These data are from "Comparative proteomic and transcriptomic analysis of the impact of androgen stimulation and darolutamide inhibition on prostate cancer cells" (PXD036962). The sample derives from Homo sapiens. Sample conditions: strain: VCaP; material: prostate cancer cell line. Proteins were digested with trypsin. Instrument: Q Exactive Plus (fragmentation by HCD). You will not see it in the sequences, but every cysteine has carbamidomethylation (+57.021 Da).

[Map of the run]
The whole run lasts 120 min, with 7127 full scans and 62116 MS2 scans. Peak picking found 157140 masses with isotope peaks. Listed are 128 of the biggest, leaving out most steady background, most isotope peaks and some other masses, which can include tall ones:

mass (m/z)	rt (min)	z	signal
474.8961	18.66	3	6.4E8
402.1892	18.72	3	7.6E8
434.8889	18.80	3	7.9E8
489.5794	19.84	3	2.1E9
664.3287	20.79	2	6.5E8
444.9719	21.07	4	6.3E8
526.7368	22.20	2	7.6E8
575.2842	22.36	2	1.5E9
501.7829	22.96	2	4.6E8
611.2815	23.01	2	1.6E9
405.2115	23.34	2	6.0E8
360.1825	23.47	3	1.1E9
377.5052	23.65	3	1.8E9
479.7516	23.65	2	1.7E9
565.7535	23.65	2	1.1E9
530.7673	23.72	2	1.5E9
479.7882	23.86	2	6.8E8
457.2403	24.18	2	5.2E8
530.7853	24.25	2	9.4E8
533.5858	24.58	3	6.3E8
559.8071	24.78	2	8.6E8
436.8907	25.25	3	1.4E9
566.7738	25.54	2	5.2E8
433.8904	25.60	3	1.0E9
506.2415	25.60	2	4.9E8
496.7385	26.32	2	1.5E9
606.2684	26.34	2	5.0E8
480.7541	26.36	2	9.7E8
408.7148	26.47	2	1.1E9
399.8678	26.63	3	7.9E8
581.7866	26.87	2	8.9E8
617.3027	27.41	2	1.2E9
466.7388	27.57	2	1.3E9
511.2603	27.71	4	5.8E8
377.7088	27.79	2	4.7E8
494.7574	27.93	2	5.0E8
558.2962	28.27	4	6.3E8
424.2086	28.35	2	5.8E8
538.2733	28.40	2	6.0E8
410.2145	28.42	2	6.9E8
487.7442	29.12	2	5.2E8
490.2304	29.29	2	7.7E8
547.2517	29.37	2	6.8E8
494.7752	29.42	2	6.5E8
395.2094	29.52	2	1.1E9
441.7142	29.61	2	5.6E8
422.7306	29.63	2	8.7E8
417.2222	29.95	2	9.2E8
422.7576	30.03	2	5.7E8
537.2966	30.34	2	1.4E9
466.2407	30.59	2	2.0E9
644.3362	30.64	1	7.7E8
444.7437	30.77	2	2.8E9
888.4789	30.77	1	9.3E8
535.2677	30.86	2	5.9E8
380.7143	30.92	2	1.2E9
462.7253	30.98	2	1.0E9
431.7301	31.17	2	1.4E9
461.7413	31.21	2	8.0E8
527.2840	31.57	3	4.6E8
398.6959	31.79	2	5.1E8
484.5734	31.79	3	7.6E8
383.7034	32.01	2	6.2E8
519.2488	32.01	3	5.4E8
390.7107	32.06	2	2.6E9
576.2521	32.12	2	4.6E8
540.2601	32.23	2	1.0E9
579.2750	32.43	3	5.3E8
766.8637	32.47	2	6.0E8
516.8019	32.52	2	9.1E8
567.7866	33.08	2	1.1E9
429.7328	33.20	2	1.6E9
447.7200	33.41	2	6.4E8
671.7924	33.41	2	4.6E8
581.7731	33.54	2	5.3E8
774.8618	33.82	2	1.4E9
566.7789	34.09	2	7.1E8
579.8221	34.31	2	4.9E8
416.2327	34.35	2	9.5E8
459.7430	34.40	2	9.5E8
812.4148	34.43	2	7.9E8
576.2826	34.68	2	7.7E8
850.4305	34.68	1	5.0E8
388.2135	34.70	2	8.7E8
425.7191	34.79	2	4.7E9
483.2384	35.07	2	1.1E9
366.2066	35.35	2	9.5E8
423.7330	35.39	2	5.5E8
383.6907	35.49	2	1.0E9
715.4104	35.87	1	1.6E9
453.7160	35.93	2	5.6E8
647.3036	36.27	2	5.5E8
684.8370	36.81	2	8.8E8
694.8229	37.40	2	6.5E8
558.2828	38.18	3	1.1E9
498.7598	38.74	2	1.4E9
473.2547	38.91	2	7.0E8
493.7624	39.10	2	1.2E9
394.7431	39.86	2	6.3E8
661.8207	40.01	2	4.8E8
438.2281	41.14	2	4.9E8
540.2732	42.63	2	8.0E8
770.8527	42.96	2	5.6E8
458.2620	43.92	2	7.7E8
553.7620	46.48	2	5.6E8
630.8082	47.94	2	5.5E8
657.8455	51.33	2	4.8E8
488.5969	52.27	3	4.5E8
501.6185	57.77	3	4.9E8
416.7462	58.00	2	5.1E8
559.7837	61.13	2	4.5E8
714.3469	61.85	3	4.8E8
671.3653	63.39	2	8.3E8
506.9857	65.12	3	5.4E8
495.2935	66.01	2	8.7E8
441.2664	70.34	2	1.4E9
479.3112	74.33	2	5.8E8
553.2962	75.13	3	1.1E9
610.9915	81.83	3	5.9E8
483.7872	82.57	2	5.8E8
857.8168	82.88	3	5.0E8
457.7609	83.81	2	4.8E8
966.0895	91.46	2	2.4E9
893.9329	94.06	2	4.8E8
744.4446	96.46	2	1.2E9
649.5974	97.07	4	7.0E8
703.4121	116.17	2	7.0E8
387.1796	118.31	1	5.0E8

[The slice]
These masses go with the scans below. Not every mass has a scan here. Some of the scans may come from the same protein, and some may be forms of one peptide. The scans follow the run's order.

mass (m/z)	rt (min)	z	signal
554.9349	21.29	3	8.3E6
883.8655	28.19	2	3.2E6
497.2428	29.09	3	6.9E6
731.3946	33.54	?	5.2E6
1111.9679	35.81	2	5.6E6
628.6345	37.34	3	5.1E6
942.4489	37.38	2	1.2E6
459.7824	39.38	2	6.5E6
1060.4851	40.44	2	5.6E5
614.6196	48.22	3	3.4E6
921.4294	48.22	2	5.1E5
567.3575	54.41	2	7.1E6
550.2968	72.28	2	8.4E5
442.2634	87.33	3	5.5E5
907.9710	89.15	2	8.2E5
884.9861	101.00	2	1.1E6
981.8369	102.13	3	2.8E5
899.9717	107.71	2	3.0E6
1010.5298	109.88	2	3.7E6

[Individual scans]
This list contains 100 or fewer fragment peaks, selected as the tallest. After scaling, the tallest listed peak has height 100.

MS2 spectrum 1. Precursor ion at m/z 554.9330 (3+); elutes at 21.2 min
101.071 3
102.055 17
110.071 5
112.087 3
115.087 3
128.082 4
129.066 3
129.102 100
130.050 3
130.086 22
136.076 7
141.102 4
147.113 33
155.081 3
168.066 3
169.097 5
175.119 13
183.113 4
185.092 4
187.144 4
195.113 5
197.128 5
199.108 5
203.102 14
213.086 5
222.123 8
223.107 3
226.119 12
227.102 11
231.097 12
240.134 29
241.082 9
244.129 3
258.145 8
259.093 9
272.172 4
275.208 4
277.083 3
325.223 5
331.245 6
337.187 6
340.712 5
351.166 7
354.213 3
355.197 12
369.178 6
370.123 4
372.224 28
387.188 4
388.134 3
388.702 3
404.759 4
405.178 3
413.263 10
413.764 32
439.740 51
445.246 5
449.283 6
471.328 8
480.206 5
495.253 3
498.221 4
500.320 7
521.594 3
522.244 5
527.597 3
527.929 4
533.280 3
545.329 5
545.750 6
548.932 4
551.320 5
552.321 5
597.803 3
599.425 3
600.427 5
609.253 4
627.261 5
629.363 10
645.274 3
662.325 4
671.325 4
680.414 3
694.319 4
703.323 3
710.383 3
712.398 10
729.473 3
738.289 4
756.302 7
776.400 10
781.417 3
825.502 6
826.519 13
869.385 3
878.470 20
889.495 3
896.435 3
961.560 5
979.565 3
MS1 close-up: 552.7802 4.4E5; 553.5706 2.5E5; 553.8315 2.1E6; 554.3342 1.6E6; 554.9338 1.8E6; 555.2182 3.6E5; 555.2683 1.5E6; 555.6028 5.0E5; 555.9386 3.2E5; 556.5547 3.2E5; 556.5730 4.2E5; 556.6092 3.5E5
Interpretation: EKEEEELM[+15.9949]EKPQK, 0.99
Assignments:
129.102: y1-H2O
147.113: y1
240.134: b2-H2O
372.224: y3
130.086: y1-NH3
102.055: a1
355.197: y3-NH3
712.398: y6-CH4SO
776.400: y6
629.363: y5
258.145: b2
500.320: y4
756.302: b6-H2O
369.178: b3-H2O
445.246: y7^2
627.261: b5-H2O
498.221: b4-H2O
387.188: b3
694.319: y11-H2O^2
548.932: p-H2O^3
370.123: internal EEE-H2O
185.092: b3-H2O^2
388.702: y6^2
703.323: y11^2
889.495: y7
101.071: immonium Q
405.178: internal M[+15.9949]EK
354.213: y3-H2O
388.134: internal EEE
869.385: b7-H2O
645.274: b5

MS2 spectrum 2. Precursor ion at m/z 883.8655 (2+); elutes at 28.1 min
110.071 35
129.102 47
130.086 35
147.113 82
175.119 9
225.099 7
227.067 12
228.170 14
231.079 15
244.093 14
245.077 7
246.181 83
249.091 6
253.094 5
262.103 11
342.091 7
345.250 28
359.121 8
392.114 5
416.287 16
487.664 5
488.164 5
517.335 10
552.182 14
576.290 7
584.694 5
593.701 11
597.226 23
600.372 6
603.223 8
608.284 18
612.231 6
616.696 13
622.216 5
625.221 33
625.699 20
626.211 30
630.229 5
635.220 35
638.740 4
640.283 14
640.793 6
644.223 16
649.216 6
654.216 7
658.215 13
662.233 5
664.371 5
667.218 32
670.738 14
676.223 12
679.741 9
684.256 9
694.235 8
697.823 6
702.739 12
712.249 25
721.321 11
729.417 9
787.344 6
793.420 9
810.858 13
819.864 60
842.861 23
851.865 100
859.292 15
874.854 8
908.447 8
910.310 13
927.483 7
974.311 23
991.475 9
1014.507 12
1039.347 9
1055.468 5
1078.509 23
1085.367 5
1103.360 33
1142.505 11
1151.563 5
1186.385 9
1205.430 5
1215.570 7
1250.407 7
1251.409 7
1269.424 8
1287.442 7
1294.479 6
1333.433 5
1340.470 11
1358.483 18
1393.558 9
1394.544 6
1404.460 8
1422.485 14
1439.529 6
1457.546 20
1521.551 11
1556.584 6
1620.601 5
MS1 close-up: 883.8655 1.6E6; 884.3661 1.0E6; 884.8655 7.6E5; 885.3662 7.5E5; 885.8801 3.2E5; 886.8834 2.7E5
Interpretation: [+42.0106]-SDQDHSM[+15.9949]DEM[+15.9949]TAVVK, 0.99
Assignments:
851.865: p-CH4SO^2
246.181: y2
147.113: y1
129.102: y1-H2O
110.071: immonium H
130.086: y1-NH3
1103.360: b9
625.221: b5
667.218: b11-H2O^2
345.250: y3
712.249: b6
597.226: a5
974.311: b8
1078.509: y10-CH4SO
625.699: b10^2
1457.546: b13-CH4SO
608.284: y11-CH4SO^2
1358.483: b12-CH4SO
416.287: y4
231.079: internal M[+15.9949]T-H2O
859.292: b7
640.283: y11^2
1422.485: b12
552.182: b9^2
228.170: y2-H2O
244.093: internal DQ
616.696: b10-H2O^2
702.739: b12-H2O^2
676.223: b11^2
227.067: b2-H2O
1142.505: y10
1521.551: b13
517.335: y5
729.417: y7-CH4SO
684.256: a6
991.475: y9-CH4SO
793.420: y7
359.121: internal DQD
874.854: p-H2O^2
694.235: b6-H2O
908.447: y8
1404.460: b12-H2O
225.099: internal HS
1251.409: b10 13C
1215.570: y11-CH4SO
1250.407: b10
1287.442: b11-CH4SO
245.077: b2
249.091: internal M[+15.9949]T
600.372: y6-CH4SO
664.371: y6
392.114: internal M[+15.9949]DE
488.164: b4
253.094: internal DH
1333.433: b11-H2O
1620.601: b14
487.664: b8^2
1055.468: y9

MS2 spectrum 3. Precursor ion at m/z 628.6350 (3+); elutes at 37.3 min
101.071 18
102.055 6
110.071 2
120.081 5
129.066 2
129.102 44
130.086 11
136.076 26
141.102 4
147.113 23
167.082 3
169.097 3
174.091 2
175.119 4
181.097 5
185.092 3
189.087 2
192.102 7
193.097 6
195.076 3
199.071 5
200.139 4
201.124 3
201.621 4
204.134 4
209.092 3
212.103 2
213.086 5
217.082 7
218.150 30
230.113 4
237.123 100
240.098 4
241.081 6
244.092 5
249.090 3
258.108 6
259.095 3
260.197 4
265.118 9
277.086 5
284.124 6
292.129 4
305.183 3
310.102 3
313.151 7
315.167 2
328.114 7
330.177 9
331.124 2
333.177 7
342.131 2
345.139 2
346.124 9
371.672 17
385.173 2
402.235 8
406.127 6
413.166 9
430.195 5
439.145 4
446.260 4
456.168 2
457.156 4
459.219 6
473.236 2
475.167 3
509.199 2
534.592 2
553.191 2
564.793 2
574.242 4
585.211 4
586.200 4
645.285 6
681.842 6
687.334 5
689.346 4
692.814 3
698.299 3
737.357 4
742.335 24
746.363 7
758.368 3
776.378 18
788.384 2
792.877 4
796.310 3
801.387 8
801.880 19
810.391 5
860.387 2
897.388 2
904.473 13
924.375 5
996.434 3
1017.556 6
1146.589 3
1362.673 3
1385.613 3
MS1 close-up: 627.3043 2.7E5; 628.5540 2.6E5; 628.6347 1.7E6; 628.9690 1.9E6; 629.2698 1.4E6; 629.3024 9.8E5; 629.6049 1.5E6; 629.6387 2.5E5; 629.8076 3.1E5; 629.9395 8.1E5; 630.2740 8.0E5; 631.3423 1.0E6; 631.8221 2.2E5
Interpretation: TYQESEEIKSNELDAK, 0.99
Assignments:
237.123: a2
129.102: y1-H2O
218.150: y2
136.076: immonium Y
147.113: y1
801.880: y14-NH3^2
776.378: y7
101.071: immonium Q
904.473: y8
130.086: y1-NH3
330.177: internal KSN
346.124: internal ESE
265.118: b2
801.387: y14-H2O^2
217.082: internal ES
328.114: internal ESE-H2O
746.363: y13^2
333.177: y3
102.055: immonium E
681.842: y12^2
258.108: internal QE
459.219: internal KSNE
1017.556: y9
199.071: internal ES-H2O
244.092: internal NE
810.391: y14^2
737.357: y13-H2O^2
230.113: internal QE-CO
240.098: internal QE-H2O
446.260: y4
292.129: internal YQ
200.139: y2-H2O
689.346: y6
201.124: y2-NH3
1362.673: y12
758.368: y7-H2O
1146.589: y10
475.167: internal ESEE
345.139: internal QES
331.124: internal SNE
315.167: y3-H2O
860.387: b15-H2O^2
564.793: y10-H2O^2
189.087: internal ES-CO

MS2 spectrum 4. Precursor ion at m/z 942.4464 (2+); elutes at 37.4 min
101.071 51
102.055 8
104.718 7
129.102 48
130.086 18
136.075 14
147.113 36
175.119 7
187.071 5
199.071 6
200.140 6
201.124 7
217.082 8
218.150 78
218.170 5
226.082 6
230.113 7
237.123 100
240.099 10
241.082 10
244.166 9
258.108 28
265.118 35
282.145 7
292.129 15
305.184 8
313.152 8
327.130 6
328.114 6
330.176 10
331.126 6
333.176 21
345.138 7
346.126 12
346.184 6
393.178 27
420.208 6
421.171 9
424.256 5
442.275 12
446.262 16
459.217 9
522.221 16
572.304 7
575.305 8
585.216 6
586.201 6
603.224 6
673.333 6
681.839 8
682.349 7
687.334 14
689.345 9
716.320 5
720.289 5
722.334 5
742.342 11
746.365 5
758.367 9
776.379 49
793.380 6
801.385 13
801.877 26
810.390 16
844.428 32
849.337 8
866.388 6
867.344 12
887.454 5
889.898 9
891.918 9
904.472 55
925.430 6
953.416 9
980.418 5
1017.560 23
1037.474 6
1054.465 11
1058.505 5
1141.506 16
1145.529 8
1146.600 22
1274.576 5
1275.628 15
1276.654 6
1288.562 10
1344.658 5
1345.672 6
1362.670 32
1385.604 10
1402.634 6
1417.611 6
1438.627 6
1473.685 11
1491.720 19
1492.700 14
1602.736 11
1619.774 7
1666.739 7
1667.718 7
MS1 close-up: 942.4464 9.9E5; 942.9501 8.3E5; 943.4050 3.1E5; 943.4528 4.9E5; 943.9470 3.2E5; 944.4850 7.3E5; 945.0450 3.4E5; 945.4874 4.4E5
The same neutral mass as scan 3, in a different charge state and at about the same time. Recurring here: scan 3's y7, y8, y9, y10, y12, y12^2, y13^2 and y14^2.
Interpretation: TYQESEEIKSNELDAK, 0.99
Assignments:
237.123: a2
218.150: y2
904.472: y8
101.071: immonium Q
776.379: y7
129.102: y1-H2O
147.113: y1
265.118: b2
1362.670: y12
258.108: internal QE
393.178: b3
801.877: y14-NH3^2
1017.560: y9
1146.600: y10
333.176: y3
1491.720: y13
130.086: y1-NH3
446.262: y4
522.221: b4
810.390: y14^2
1275.628: y11
292.129: internal YQ
136.075: immonium Y
801.385: y14-H2O^2
346.126: internal ESE
867.344: b7
1602.736: y14-NH3
1473.685: y13-H2O
240.099: internal QE-H2O
330.176: internal KSN
758.367: y7-H2O
891.918: y15^2
689.345: y6
459.217: internal KSNE
421.171: internal YQE
849.337: b7-H2O
681.839: y12^2
102.055: immonium E
575.305: y5
217.082: internal ES
201.124: y2-NH3
1666.739: b14
230.113: internal QE-CO
1619.774: y14
345.138: internal QES
327.130: internal QES-H2O
673.333: y12-NH3^2
328.114: internal ESE-H2O
200.140: y2-H2O
199.071: internal ES-H2O
1438.627: b12
331.126: internal SNE
1345.672: y12-H2O 13C
980.418: b8
720.289: b6-H2O
187.071: internal DA
746.365: y13^2
1344.658: y12-H2O
887.454: y8-NH3

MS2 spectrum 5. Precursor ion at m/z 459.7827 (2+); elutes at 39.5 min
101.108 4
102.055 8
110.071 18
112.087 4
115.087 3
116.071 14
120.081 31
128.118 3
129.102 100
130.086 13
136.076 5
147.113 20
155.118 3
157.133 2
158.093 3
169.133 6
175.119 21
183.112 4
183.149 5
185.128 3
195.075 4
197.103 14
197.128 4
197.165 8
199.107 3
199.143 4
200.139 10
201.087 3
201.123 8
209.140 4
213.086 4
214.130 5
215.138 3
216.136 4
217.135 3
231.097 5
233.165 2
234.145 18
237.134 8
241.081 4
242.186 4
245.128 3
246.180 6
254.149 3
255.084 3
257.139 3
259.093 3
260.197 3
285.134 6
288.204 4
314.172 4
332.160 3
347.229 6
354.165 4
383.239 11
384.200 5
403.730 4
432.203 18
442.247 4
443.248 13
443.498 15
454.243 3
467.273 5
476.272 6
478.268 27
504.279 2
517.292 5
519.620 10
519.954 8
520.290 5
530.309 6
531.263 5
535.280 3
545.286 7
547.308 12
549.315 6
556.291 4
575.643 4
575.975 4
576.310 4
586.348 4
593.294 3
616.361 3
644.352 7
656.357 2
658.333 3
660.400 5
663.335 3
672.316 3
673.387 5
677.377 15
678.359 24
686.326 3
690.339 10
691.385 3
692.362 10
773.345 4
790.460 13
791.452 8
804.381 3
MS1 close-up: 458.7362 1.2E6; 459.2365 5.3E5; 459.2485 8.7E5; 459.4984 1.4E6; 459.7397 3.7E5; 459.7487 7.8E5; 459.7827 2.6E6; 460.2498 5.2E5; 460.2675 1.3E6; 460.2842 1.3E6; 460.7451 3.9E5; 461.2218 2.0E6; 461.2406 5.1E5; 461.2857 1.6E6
Interpretation: KLFFHVK, 0.99
Assignments:
129.102: y1-H2O
120.081: immonium F
147.113: y1
110.071: immonium H
677.377: y5
130.086: y1-NH3
790.460: y6
383.239: y3
530.309: y4
246.180: y2
673.387: b5
242.186: b2
101.108: a1
656.357: b5-NH3

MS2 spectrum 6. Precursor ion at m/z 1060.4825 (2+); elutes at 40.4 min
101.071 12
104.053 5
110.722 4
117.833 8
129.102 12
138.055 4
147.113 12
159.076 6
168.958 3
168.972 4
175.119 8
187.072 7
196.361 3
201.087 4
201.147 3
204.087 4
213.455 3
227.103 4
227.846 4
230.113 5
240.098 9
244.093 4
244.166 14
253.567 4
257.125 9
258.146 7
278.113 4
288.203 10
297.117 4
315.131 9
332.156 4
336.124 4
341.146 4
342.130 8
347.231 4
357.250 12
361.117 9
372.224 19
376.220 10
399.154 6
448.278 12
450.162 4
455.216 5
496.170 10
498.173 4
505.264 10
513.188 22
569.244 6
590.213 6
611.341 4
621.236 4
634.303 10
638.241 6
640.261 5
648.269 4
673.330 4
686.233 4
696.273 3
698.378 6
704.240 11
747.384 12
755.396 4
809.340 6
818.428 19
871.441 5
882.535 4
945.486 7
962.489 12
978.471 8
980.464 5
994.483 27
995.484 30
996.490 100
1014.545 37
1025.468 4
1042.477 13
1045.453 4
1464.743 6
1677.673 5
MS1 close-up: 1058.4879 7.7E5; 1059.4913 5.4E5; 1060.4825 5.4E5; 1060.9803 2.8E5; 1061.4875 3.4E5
Interpretation: GEQQGSM[+15.9949]ENEPVALEETQK, 0.99
Assignments:
1014.545: y9
818.428: y7
147.113: y1
101.071: immonium Q
747.384: y6
129.102: y1-H2O
505.264: y4
634.303: y5
376.220: y3
315.131: b3
258.146: y2-NH3
187.072: b2
159.076: a2
104.053: immonium M
297.117: b3-H2O
341.146: internal NEP

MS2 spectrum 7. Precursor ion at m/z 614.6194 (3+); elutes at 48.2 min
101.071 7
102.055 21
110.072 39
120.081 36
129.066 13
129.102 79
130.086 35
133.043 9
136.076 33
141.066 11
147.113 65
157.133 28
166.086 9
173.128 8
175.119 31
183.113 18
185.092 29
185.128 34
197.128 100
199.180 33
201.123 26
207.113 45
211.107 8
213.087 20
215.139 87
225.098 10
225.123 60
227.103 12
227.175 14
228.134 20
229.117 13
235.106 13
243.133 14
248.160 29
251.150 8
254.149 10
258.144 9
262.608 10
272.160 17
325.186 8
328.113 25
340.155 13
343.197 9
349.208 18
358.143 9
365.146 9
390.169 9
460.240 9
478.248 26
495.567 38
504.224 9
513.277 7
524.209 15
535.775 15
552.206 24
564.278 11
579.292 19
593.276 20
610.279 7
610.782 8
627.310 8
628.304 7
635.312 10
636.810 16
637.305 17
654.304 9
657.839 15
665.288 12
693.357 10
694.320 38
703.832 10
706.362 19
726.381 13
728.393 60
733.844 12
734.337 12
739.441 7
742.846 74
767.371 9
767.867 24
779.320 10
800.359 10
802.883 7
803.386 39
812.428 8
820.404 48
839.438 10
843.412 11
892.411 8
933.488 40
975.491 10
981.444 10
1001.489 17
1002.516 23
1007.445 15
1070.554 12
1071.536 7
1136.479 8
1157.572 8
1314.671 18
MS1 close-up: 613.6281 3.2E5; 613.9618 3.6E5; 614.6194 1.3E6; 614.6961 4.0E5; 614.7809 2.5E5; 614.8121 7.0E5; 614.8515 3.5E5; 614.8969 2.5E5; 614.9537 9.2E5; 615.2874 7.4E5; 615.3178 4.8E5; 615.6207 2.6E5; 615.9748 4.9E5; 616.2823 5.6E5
Interpretation: ELDPDDSHLNLDETTK, 0.99
Assignments:
215.139: a2
129.102: y1-H2O
742.846: y13^2
147.113: y1
225.123: b2-H2O
820.404: y7
933.488: y8
110.072: immonium H
495.567: y13^3
694.320: y12^2
130.086: y1-NH3
248.160: y2
478.248: y4
328.113: internal DPD
552.206: internal PDDSH
102.055: a1
593.276: y5
579.292: y10^2
706.362: y6
349.208: y3
636.810: y11^2
535.775: y9^2
243.133: b2
733.844: y13-H2O^2
1070.554: y9
734.337: y13-NH3^2
665.288: internal PDDSHL
800.359: y14^2
460.240: y4-H2O
1157.572: y10
1136.479: b10

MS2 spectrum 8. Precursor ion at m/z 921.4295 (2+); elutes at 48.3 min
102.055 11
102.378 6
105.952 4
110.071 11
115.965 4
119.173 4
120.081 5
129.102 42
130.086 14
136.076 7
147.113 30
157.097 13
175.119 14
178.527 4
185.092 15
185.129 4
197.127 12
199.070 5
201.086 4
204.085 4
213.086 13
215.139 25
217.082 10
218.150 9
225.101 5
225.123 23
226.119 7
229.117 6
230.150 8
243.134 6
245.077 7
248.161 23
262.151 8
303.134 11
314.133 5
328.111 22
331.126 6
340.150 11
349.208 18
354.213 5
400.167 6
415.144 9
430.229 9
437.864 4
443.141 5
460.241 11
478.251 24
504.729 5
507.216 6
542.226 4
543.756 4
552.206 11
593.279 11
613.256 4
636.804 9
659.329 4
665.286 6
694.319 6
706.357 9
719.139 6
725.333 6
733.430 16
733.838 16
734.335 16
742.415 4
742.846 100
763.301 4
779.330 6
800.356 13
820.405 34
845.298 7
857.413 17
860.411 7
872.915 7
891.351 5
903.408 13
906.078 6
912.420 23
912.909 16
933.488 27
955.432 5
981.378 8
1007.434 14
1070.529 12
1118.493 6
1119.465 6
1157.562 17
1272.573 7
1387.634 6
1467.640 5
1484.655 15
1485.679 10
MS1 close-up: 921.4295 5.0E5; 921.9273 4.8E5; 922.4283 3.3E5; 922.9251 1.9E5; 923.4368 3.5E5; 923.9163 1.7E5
The same neutral mass as scan 7, at another charge and at about the same time. Recurring here: that scan's y5, y6, y7, y8, y11^2, y12^2, y13^2 and y14^2.
Interpretation: ELDPDDSHLNLDETTK, 0.99
Assignments:
742.846: y13^2
129.102: y1-H2O
820.405: y7
147.113: y1
933.488: y8
215.139: a2
478.251: y4
225.123: b2-H2O
248.161: y2
912.420: p-H2O^2
328.111: internal DPD
349.208: y3
734.335: y13-NH3^2
912.909: p-NH3^2
733.838: y13-H2O^2
185.092: internal DP-CO
130.086: y1-NH3
800.356: y14^2
213.086: internal DP
110.071: immonium H
552.206: internal PDDSH
460.241: y4-H2O
340.150: b3-H2O
593.279: y5
102.055: a1
217.082: internal DE-CO
415.144: internal PDDS
706.357: y6
636.804: y11^2
230.150: y2-H2O
245.077: internal DE
694.319: y12^2
229.117: internal LD
1119.465: b10-NH3
1387.634: y12
243.134: b2
665.286: internal PDDSHL
443.141: internal DPDD
891.351: b8-H2O

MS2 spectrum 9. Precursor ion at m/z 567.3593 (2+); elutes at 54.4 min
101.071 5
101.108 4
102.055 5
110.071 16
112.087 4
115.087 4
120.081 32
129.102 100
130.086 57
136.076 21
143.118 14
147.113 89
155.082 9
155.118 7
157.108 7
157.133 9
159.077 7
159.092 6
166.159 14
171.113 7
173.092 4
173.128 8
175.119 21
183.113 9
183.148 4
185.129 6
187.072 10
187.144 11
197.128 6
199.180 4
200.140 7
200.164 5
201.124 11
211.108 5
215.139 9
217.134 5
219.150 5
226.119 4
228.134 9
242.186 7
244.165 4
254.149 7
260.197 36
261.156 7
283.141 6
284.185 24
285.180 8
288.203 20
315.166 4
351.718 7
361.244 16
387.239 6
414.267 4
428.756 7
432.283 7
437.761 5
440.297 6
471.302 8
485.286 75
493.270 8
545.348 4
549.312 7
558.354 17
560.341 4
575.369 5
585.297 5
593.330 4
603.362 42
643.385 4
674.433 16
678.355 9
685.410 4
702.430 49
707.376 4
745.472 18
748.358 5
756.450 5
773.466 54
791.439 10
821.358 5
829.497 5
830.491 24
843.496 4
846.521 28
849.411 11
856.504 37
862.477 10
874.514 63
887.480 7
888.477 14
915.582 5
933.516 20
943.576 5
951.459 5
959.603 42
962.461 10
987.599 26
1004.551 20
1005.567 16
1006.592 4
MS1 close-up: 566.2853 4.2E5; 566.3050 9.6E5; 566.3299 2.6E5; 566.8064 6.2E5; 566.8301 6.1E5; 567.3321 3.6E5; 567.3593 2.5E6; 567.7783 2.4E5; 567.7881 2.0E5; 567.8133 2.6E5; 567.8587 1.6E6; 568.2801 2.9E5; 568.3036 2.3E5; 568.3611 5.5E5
Interpretation: RLLGYVATLK, 0.99
Assignments:
129.102: y1-H2O
147.113: y1
874.514: b8
130.086: y1-NH3
773.466: b7
702.430: b6
959.603: a9
603.362: b5
856.504: b8-H2O
260.197: y2
846.521: a8
987.599: b9
136.076: immonium Y
745.472: a7
558.354: p-H2O^2
361.244: y3
674.433: a6
143.118: internal LG-CO
187.144: internal TL-CO
155.082: internal AT-H2O
215.139: internal TL
428.756: b8-H2O^2
432.283: y4
242.186: y2-H2O
171.113: internal LG
351.718: b6^2
387.239: b7^2
197.128: internal TL-H2O
440.297: b4
437.761: b8^2
575.369: a5
173.092: internal AT
101.108: immonium K
112.087: immonium R-NH3
414.267: y4-H2O
685.410: b6-NH3
Looks chimeric with: KAAALEFLNR [z=2] - y1 175.119, b2 200.140, y4 549.312, y5 678.355, y6 791.439, y7 862.477, y8 933.516, y9 1004.551

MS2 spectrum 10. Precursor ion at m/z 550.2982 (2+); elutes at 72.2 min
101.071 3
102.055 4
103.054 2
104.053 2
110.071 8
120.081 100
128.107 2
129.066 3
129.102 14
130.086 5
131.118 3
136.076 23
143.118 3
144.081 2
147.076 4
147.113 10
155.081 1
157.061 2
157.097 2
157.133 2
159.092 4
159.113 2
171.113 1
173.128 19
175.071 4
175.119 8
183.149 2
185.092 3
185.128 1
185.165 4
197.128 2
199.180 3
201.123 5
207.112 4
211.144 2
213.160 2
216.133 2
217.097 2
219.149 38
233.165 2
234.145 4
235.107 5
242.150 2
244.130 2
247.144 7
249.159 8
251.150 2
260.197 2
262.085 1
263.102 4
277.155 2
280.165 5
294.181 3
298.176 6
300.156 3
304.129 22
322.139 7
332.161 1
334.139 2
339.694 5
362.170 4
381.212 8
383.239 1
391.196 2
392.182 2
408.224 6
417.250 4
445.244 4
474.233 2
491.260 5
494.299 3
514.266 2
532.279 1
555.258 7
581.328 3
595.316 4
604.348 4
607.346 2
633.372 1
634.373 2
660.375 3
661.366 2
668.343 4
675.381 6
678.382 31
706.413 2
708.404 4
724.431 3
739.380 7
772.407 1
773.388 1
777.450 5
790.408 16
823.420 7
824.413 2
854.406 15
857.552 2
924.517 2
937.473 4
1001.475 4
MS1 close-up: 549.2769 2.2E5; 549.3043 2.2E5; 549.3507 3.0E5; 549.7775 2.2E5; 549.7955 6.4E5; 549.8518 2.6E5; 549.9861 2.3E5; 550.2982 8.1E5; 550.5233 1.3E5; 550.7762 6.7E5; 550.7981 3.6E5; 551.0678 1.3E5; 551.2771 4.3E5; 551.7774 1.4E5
Interpretation: SSFVPSLFSK as its M+1 isotope, 0.90
Assignments:
120.081: immonium F
678.382: y6
304.129: b3-H2O
129.102: y1-H2O
147.113: y1
381.212: y3
322.139: b3
298.176: internal PSL
777.450: y7
130.086: y1-NH3
280.165: internal PSL-H2O
339.694: y6^2
234.145: y2
147.076: a2
445.244: internal PSLF
175.071: b2
581.328: y5
660.375: y6-H2O
494.299: y4
216.133: y2-H2O
157.061: b2-H2O
924.517: y8
532.279: internal PSLFS
Looks chimeric with: VFDAIM[+15.9949]NFK [z=2] - b2 247.144, y2 294.181, b3 362.170, y3 408.224, y4 555.258, y5 668.343, y6 739.380, y7 854.406, y8 1001.475

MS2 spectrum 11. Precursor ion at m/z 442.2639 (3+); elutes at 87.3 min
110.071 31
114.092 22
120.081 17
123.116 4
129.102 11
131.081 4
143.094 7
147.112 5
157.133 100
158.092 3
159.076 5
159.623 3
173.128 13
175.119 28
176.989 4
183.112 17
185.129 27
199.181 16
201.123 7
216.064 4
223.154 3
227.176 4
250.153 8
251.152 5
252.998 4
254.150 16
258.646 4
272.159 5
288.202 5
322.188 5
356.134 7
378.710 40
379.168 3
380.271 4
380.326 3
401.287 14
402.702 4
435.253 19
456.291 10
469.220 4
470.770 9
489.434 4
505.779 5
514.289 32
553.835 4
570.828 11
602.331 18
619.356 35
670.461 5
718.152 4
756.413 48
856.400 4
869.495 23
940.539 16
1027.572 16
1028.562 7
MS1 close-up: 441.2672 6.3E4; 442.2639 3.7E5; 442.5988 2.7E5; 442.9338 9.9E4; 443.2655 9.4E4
Interpretation: ALLSALHW[+31.9898]LLR, 0.90
Assignments:
157.133: a2
756.413: y5
378.710: y5^2
619.356: y4
514.289: y8^2
110.071: immonium H
175.119: y1
185.129: b2
869.495: y6
435.253: y6^2
602.331: y4-NH3
183.112: internal LS-H2O
199.181: internal LL-CO
1027.572: y8
940.539: y7
254.150: internal LSA-H2O
401.287: y3
173.128: internal LS-CO
570.828: y9^2
470.770: y7^2
201.123: internal LS
356.134: internal HW[+31.9898]
272.159: internal LSA
251.152: internal LH
288.202: y2
505.779: y8-NH3^2
322.188: internal ALH
159.076: internal SA
131.081: internal SA-CO
469.220: internal LHW[+31.9898]
227.176: internal LL
223.154: internal LH-CO
158.092: y1-NH3

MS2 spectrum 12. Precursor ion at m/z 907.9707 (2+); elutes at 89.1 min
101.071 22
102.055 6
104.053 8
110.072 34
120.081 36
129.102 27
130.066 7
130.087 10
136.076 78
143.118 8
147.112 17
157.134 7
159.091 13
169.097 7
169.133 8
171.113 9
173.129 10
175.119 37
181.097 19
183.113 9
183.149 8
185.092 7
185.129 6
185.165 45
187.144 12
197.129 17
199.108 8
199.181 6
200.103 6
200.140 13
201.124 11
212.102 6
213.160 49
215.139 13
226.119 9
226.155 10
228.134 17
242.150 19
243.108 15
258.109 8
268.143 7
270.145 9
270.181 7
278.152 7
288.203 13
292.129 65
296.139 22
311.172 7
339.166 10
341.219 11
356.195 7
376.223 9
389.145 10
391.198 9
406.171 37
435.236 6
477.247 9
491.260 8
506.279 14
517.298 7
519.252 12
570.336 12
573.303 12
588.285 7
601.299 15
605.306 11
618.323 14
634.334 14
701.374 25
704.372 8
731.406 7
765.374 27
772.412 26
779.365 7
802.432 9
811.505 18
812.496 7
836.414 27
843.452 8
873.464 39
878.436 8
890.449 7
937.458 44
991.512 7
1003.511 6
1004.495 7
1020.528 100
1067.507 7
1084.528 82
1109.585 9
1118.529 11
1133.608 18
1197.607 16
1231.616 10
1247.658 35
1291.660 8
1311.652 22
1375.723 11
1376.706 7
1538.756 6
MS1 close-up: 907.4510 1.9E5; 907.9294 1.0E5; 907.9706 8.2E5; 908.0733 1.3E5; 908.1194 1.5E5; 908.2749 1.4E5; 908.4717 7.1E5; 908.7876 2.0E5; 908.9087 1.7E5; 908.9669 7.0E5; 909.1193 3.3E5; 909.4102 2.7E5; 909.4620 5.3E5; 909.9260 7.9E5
Interpretation: LVYQNIFTAMQAM[+15.9949]IR, 0.99
Assignments:
1020.528: y9-CH4SO
1084.528: y9
136.076: immonium Y
213.160: b2
185.165: a2
937.458: y8
873.464: y8-CH4SO
406.171: internal YQN
175.119: y1
120.081: immonium F
1247.658: y11-CH4SO
765.374: y6
836.414: y7
772.412: y7-CH4SO
701.374: y6-CH4SO
1311.652: y11
101.071: immonium Q
1133.608: y10-CH4SO
1197.607: y10
601.299: b5-NH3
618.323: b5
506.279: y4
634.334: y5
288.203: y2
570.336: y5-CH4SO
519.252: internal YQNI
391.198: internal VYQ
376.223: b3
104.053: immonium M
1291.660: b11-H2O
356.195: internal QNI
731.406: b6
1067.507: y9-NH3
435.236: y3

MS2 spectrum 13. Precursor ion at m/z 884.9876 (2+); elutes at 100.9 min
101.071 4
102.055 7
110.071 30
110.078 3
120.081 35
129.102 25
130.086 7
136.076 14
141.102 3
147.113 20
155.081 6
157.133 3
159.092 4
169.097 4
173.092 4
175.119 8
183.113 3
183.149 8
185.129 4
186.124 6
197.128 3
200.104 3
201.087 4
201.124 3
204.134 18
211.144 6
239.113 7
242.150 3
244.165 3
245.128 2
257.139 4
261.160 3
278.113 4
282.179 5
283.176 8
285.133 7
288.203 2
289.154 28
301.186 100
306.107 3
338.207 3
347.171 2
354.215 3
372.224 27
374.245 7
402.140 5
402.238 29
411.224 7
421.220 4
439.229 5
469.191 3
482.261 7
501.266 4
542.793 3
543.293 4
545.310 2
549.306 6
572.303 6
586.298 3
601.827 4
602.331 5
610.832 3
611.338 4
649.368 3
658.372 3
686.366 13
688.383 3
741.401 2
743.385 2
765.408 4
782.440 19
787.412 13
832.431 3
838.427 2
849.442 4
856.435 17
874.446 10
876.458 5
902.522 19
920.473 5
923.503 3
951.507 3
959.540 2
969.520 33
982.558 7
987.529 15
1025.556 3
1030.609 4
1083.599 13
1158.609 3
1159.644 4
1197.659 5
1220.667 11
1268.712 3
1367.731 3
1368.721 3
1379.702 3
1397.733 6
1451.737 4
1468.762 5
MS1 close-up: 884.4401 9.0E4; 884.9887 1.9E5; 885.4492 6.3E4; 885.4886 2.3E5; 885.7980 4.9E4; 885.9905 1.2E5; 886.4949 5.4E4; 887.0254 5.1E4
Interpretation: [+27.9949]-LFLFHTSLPIAEAPGK, 0.90
Assignments:
301.186: y3
120.081: immonium F
969.520: b8-H2O
110.071: immonium H
402.238: b3
289.154: b2
372.224: y4
129.102: y1-H2O
147.113: y1
782.440: y8
204.134: y2
856.435: b7-H2O
987.529: b8
787.412: b6
686.366: b5
1083.599: y11
1220.667: y12
874.446: b7
283.176: y3-H2O
183.149: internal LP-CO
982.558: y10
130.086: y1-NH3
239.113: internal HT
285.133: internal FH
374.245: a3
102.055: immonium E
411.224: internal PIAE
482.261: internal PIAEA
572.303: y6
211.144: internal LP
549.306: b4
155.081: internal PG
1397.733: b12
186.124: y2-H2O
602.331: y12-H2O^2 13C
439.229: internal HTSL
1197.659: b10
282.179: internal PIA
501.266: y5
173.092: internal AE-CO
601.827: y12-H2O^2
257.139: internal FH-CO
185.129: internal IA
169.097: internal AP
611.338: y12^2 13C
765.408: y8-NH3
201.087: internal AE
157.133: internal IA-CO
658.372: a5
610.832: y12^2
1367.731: y13
354.215: y4-H2O
201.124: internal SL
261.160: a2
542.793: b9^2
183.113: internal SL-H2O
141.102: internal AP-CO
1268.712: b11

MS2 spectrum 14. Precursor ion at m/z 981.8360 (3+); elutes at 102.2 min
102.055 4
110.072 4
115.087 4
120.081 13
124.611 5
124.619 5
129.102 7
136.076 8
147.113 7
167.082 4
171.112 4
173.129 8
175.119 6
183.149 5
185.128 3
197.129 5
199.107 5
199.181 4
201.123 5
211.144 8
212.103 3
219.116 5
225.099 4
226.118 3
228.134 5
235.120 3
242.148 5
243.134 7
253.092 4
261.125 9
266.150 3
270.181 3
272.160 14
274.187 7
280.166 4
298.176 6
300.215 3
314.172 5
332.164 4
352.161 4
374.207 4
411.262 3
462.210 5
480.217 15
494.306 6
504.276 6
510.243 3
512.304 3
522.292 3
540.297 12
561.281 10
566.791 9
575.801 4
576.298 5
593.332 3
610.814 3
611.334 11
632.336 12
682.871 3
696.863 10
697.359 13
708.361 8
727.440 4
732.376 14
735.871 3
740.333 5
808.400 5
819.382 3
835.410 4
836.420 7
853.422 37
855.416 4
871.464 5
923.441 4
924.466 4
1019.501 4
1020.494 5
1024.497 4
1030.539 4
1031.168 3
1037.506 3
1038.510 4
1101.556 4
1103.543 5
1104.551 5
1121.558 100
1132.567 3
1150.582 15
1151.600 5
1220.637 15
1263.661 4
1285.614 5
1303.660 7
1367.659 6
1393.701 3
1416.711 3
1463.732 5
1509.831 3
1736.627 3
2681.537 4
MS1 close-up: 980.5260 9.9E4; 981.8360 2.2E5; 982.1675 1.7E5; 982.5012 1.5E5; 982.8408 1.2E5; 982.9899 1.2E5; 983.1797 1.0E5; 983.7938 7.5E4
Interpretation: N[+0.9840]HVQPYIPSILEALM[+15.9949]VPTSQGFTEVR, 0.99
Assignments:
1121.558: y10
853.422: b7
1150.582: b10
480.217: b4
1220.637: y11
732.376: b13^2
120.081: immonium F
697.359: b12^2 13C
540.297: internal PSILE
632.336: b11^2
611.334: internal PSILEA
561.281: y10^2
696.863: b12^2
261.125: internal PY
566.791: b10-H2O^2
136.076: immonium Y
708.361: y6
173.129: internal SI-CO
211.144: internal IP
243.134: internal LE
274.187: y2
836.420: y7
1303.660: y12-CH4SO
298.176: internal IPS
175.119: y1
1367.659: y12
504.276: y4
314.172: internal LEA
228.134: internal VQ
462.210: b4-H2O
740.333: b6
199.107: internal PT
576.298: b10^2 13C
1104.551: y10-NH3
183.149: internal IP-CO
1103.543: y10-H2O
197.129: internal VP
1463.732: b13
1020.494: b9-NH3
201.123: internal SI
332.164: internal ALM[+15.9949]
1263.661: b11
352.161: b3
102.055: immonium E
1024.497: y9
923.441: y8
171.112: internal PT-CO
1019.501: b9-H2O
374.207: internal PYI
253.092: b2
110.072: immonium H
280.166: internal IPS-H2O
225.099: a2
835.410: b7-H2O
575.801: b10^2
1132.567: b10-H2O
185.128: internal AL
1037.506: b9
226.118: internal QP
510.243: b9-H2O^2
610.814: y11^2

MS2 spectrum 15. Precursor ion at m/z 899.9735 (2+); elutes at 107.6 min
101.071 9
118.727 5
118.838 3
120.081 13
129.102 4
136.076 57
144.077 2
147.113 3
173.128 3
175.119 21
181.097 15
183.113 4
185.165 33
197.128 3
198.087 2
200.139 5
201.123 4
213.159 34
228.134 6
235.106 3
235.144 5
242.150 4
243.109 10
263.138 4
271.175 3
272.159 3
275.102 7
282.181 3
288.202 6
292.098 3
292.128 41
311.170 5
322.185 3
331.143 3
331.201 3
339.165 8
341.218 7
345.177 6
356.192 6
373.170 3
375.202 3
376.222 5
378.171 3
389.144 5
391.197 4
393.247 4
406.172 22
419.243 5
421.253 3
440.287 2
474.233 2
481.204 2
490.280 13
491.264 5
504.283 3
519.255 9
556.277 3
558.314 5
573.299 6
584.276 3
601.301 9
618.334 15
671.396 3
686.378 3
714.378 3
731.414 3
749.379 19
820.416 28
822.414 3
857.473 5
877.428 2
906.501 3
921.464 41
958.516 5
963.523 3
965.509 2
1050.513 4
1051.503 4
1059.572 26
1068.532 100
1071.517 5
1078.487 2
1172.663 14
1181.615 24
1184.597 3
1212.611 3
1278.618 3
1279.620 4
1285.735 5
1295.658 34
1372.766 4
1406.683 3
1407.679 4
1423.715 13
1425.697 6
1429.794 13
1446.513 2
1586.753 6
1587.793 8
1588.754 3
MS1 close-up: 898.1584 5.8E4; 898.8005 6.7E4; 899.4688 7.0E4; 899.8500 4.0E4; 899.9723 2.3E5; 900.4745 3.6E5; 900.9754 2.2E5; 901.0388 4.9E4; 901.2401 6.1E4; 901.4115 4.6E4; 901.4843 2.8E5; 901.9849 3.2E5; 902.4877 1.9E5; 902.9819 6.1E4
Compared with scan 12, the neutral mass is about 15.99 Da lighter. The peaks in common include that scan's b2, b3, b6, y1 and y2. Shifted by that mass: that scan's y3 to 419.243, y4 to 490.280, y6 to 749.379, y7 to 820.416, y8 to 921.464.
Interpretation: LVYQNIFTAMQAMIR, 0.99
Assignments:
1068.532: y9
136.076: immonium Y
292.128: internal YQ
921.464: y8
213.159: b2
1295.658: y11
185.165: a2
820.416: y7
406.172: internal YQN
175.119: y1
749.379: y6
120.081: immonium F
1423.715: y12
490.280: y4
243.109: internal QN
519.255: internal YQNI
101.071: immonium Q
601.301: b5-NH3
228.134: internal NI
288.202: y2
356.192: internal QNI
376.222: b3
235.144: internal VY-CO
200.139: internal NI-CO
419.243: y3
1051.503: y9-NH3
1407.679: y12-NH3 13C
263.138: internal VY
391.197: internal VYQ
1050.513: y9-H2O
504.283: b4
714.378: b6-NH3
1406.683: y12-NH3
375.202: internal NIF
271.175: y2-NH3
331.143: internal AMQ
731.414: b6

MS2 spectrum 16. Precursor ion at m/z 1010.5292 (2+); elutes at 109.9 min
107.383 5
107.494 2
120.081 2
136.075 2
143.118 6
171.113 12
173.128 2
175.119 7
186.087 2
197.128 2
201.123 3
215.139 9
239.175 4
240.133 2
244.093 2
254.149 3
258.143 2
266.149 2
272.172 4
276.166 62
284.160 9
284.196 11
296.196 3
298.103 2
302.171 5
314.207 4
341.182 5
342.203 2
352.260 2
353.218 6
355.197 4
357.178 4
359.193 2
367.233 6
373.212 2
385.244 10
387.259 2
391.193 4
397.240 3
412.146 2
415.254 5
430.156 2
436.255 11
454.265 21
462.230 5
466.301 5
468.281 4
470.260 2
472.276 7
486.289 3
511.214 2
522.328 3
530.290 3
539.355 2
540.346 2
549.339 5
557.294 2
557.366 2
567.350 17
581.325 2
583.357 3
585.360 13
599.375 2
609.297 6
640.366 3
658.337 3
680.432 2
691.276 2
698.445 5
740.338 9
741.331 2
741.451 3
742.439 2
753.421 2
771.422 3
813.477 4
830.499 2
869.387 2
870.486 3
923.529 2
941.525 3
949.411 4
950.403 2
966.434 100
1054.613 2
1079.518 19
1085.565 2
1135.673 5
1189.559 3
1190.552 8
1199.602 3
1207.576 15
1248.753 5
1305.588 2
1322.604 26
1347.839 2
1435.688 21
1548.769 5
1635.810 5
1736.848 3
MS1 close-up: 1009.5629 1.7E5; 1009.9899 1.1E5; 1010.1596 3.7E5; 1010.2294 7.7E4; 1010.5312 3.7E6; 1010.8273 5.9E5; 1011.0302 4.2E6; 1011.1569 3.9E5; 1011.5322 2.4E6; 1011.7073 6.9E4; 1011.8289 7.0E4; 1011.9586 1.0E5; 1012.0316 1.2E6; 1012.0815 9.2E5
Interpretation: AVITSLLDQIPEMFADTR, 0.99
Assignments:
966.434: y8
276.166: y2
1322.604: y11
1435.688: y12
454.265: b5-H2O
1079.518: y9
567.350: b6-H2O
1207.576: y10
585.360: b6
171.113: b2
284.196: b3
385.244: b4
215.139: internal IT
284.160: internal ITS-H2O
740.338: y6
1190.552: y10-NH3
472.276: b5
175.119: y1
609.297: y5
367.233: b4-H2O
143.118: a2
462.230: y4
415.254: internal ITSL
1548.769: y13
1635.810: y14
698.445: b7
302.171: internal ITS
391.193: y3
314.207: internal VIT
813.477: b8
357.178: internal LDQ
949.411: y8-NH3
1736.848: y15
941.525: b9
201.123: internal SL
296.196: internal VIT-H2O
1189.559: y10-H2O
470.260: internal LLDQ
1305.588: y11-NH3
691.276: internal PEMFAD
680.432: b7-H2O
197.128: internal IT-H2O
869.387: y7
557.366: a6
244.093: internal DQ
120.081: immonium F
1054.613: b10
173.128: internal SL-CO
342.203: internal LLD

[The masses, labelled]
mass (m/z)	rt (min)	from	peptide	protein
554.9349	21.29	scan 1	EKEEEELM[+15.9949]EKPQK	IK
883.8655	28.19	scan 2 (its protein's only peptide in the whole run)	[+42.0106]-SDQDHSM[+15.9949]DEM[+15.9949]TAVVK	SP1 (rests on one peptide)
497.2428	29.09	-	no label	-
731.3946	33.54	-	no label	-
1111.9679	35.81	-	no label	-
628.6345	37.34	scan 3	TYQESEEIKSNELDAK	CCDC186
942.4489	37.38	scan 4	TYQESEEIKSNELDAK	CCDC186
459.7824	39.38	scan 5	KLFFHVK	CSDE1
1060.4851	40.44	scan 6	GEQQGSM[+15.9949]ENEPVALEETQK	FA2H
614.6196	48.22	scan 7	ELDPDDSHLNLDETTK	BRD9
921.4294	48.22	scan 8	ELDPDDSHLNLDETTK	BRD9
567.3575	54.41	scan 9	RLLGYVATLK	CSDE1
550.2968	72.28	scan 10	SSFVPSLFSK as its M+1 isotope	-
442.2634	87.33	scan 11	ALLSALHW[+31.9898]LLR	MED24
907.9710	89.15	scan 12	LVYQNIFTAMQAM[+15.9949]IR	GNAQ (or a close relative)
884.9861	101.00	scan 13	[+27.9949]-LFLFHTSLPIAEAPGK	SEC24C
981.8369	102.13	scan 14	N[+0.9840]HVQPYIPSILEALM[+15.9949]VPTSQGFTEVR	NIBAN2
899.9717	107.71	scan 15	LVYQNIFTAMQAMIR	GNAQ (or a close relative)
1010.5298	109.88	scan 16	AVITSLLDQIPEMFADTR	SEC24C

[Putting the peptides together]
- Scans 5 and 9: 2 peptides of Cold shock domain-containing protein E1 (CSDE1, O75534). These scans cover residues 518-527 and 697-703 of its 798 residues.
- Scans 13 and 16: 2 peptides of Protein transport protein Sec24C (SEC24C, P53992). These scans cover residues 596-613 and 639-654 of its 1094 residues.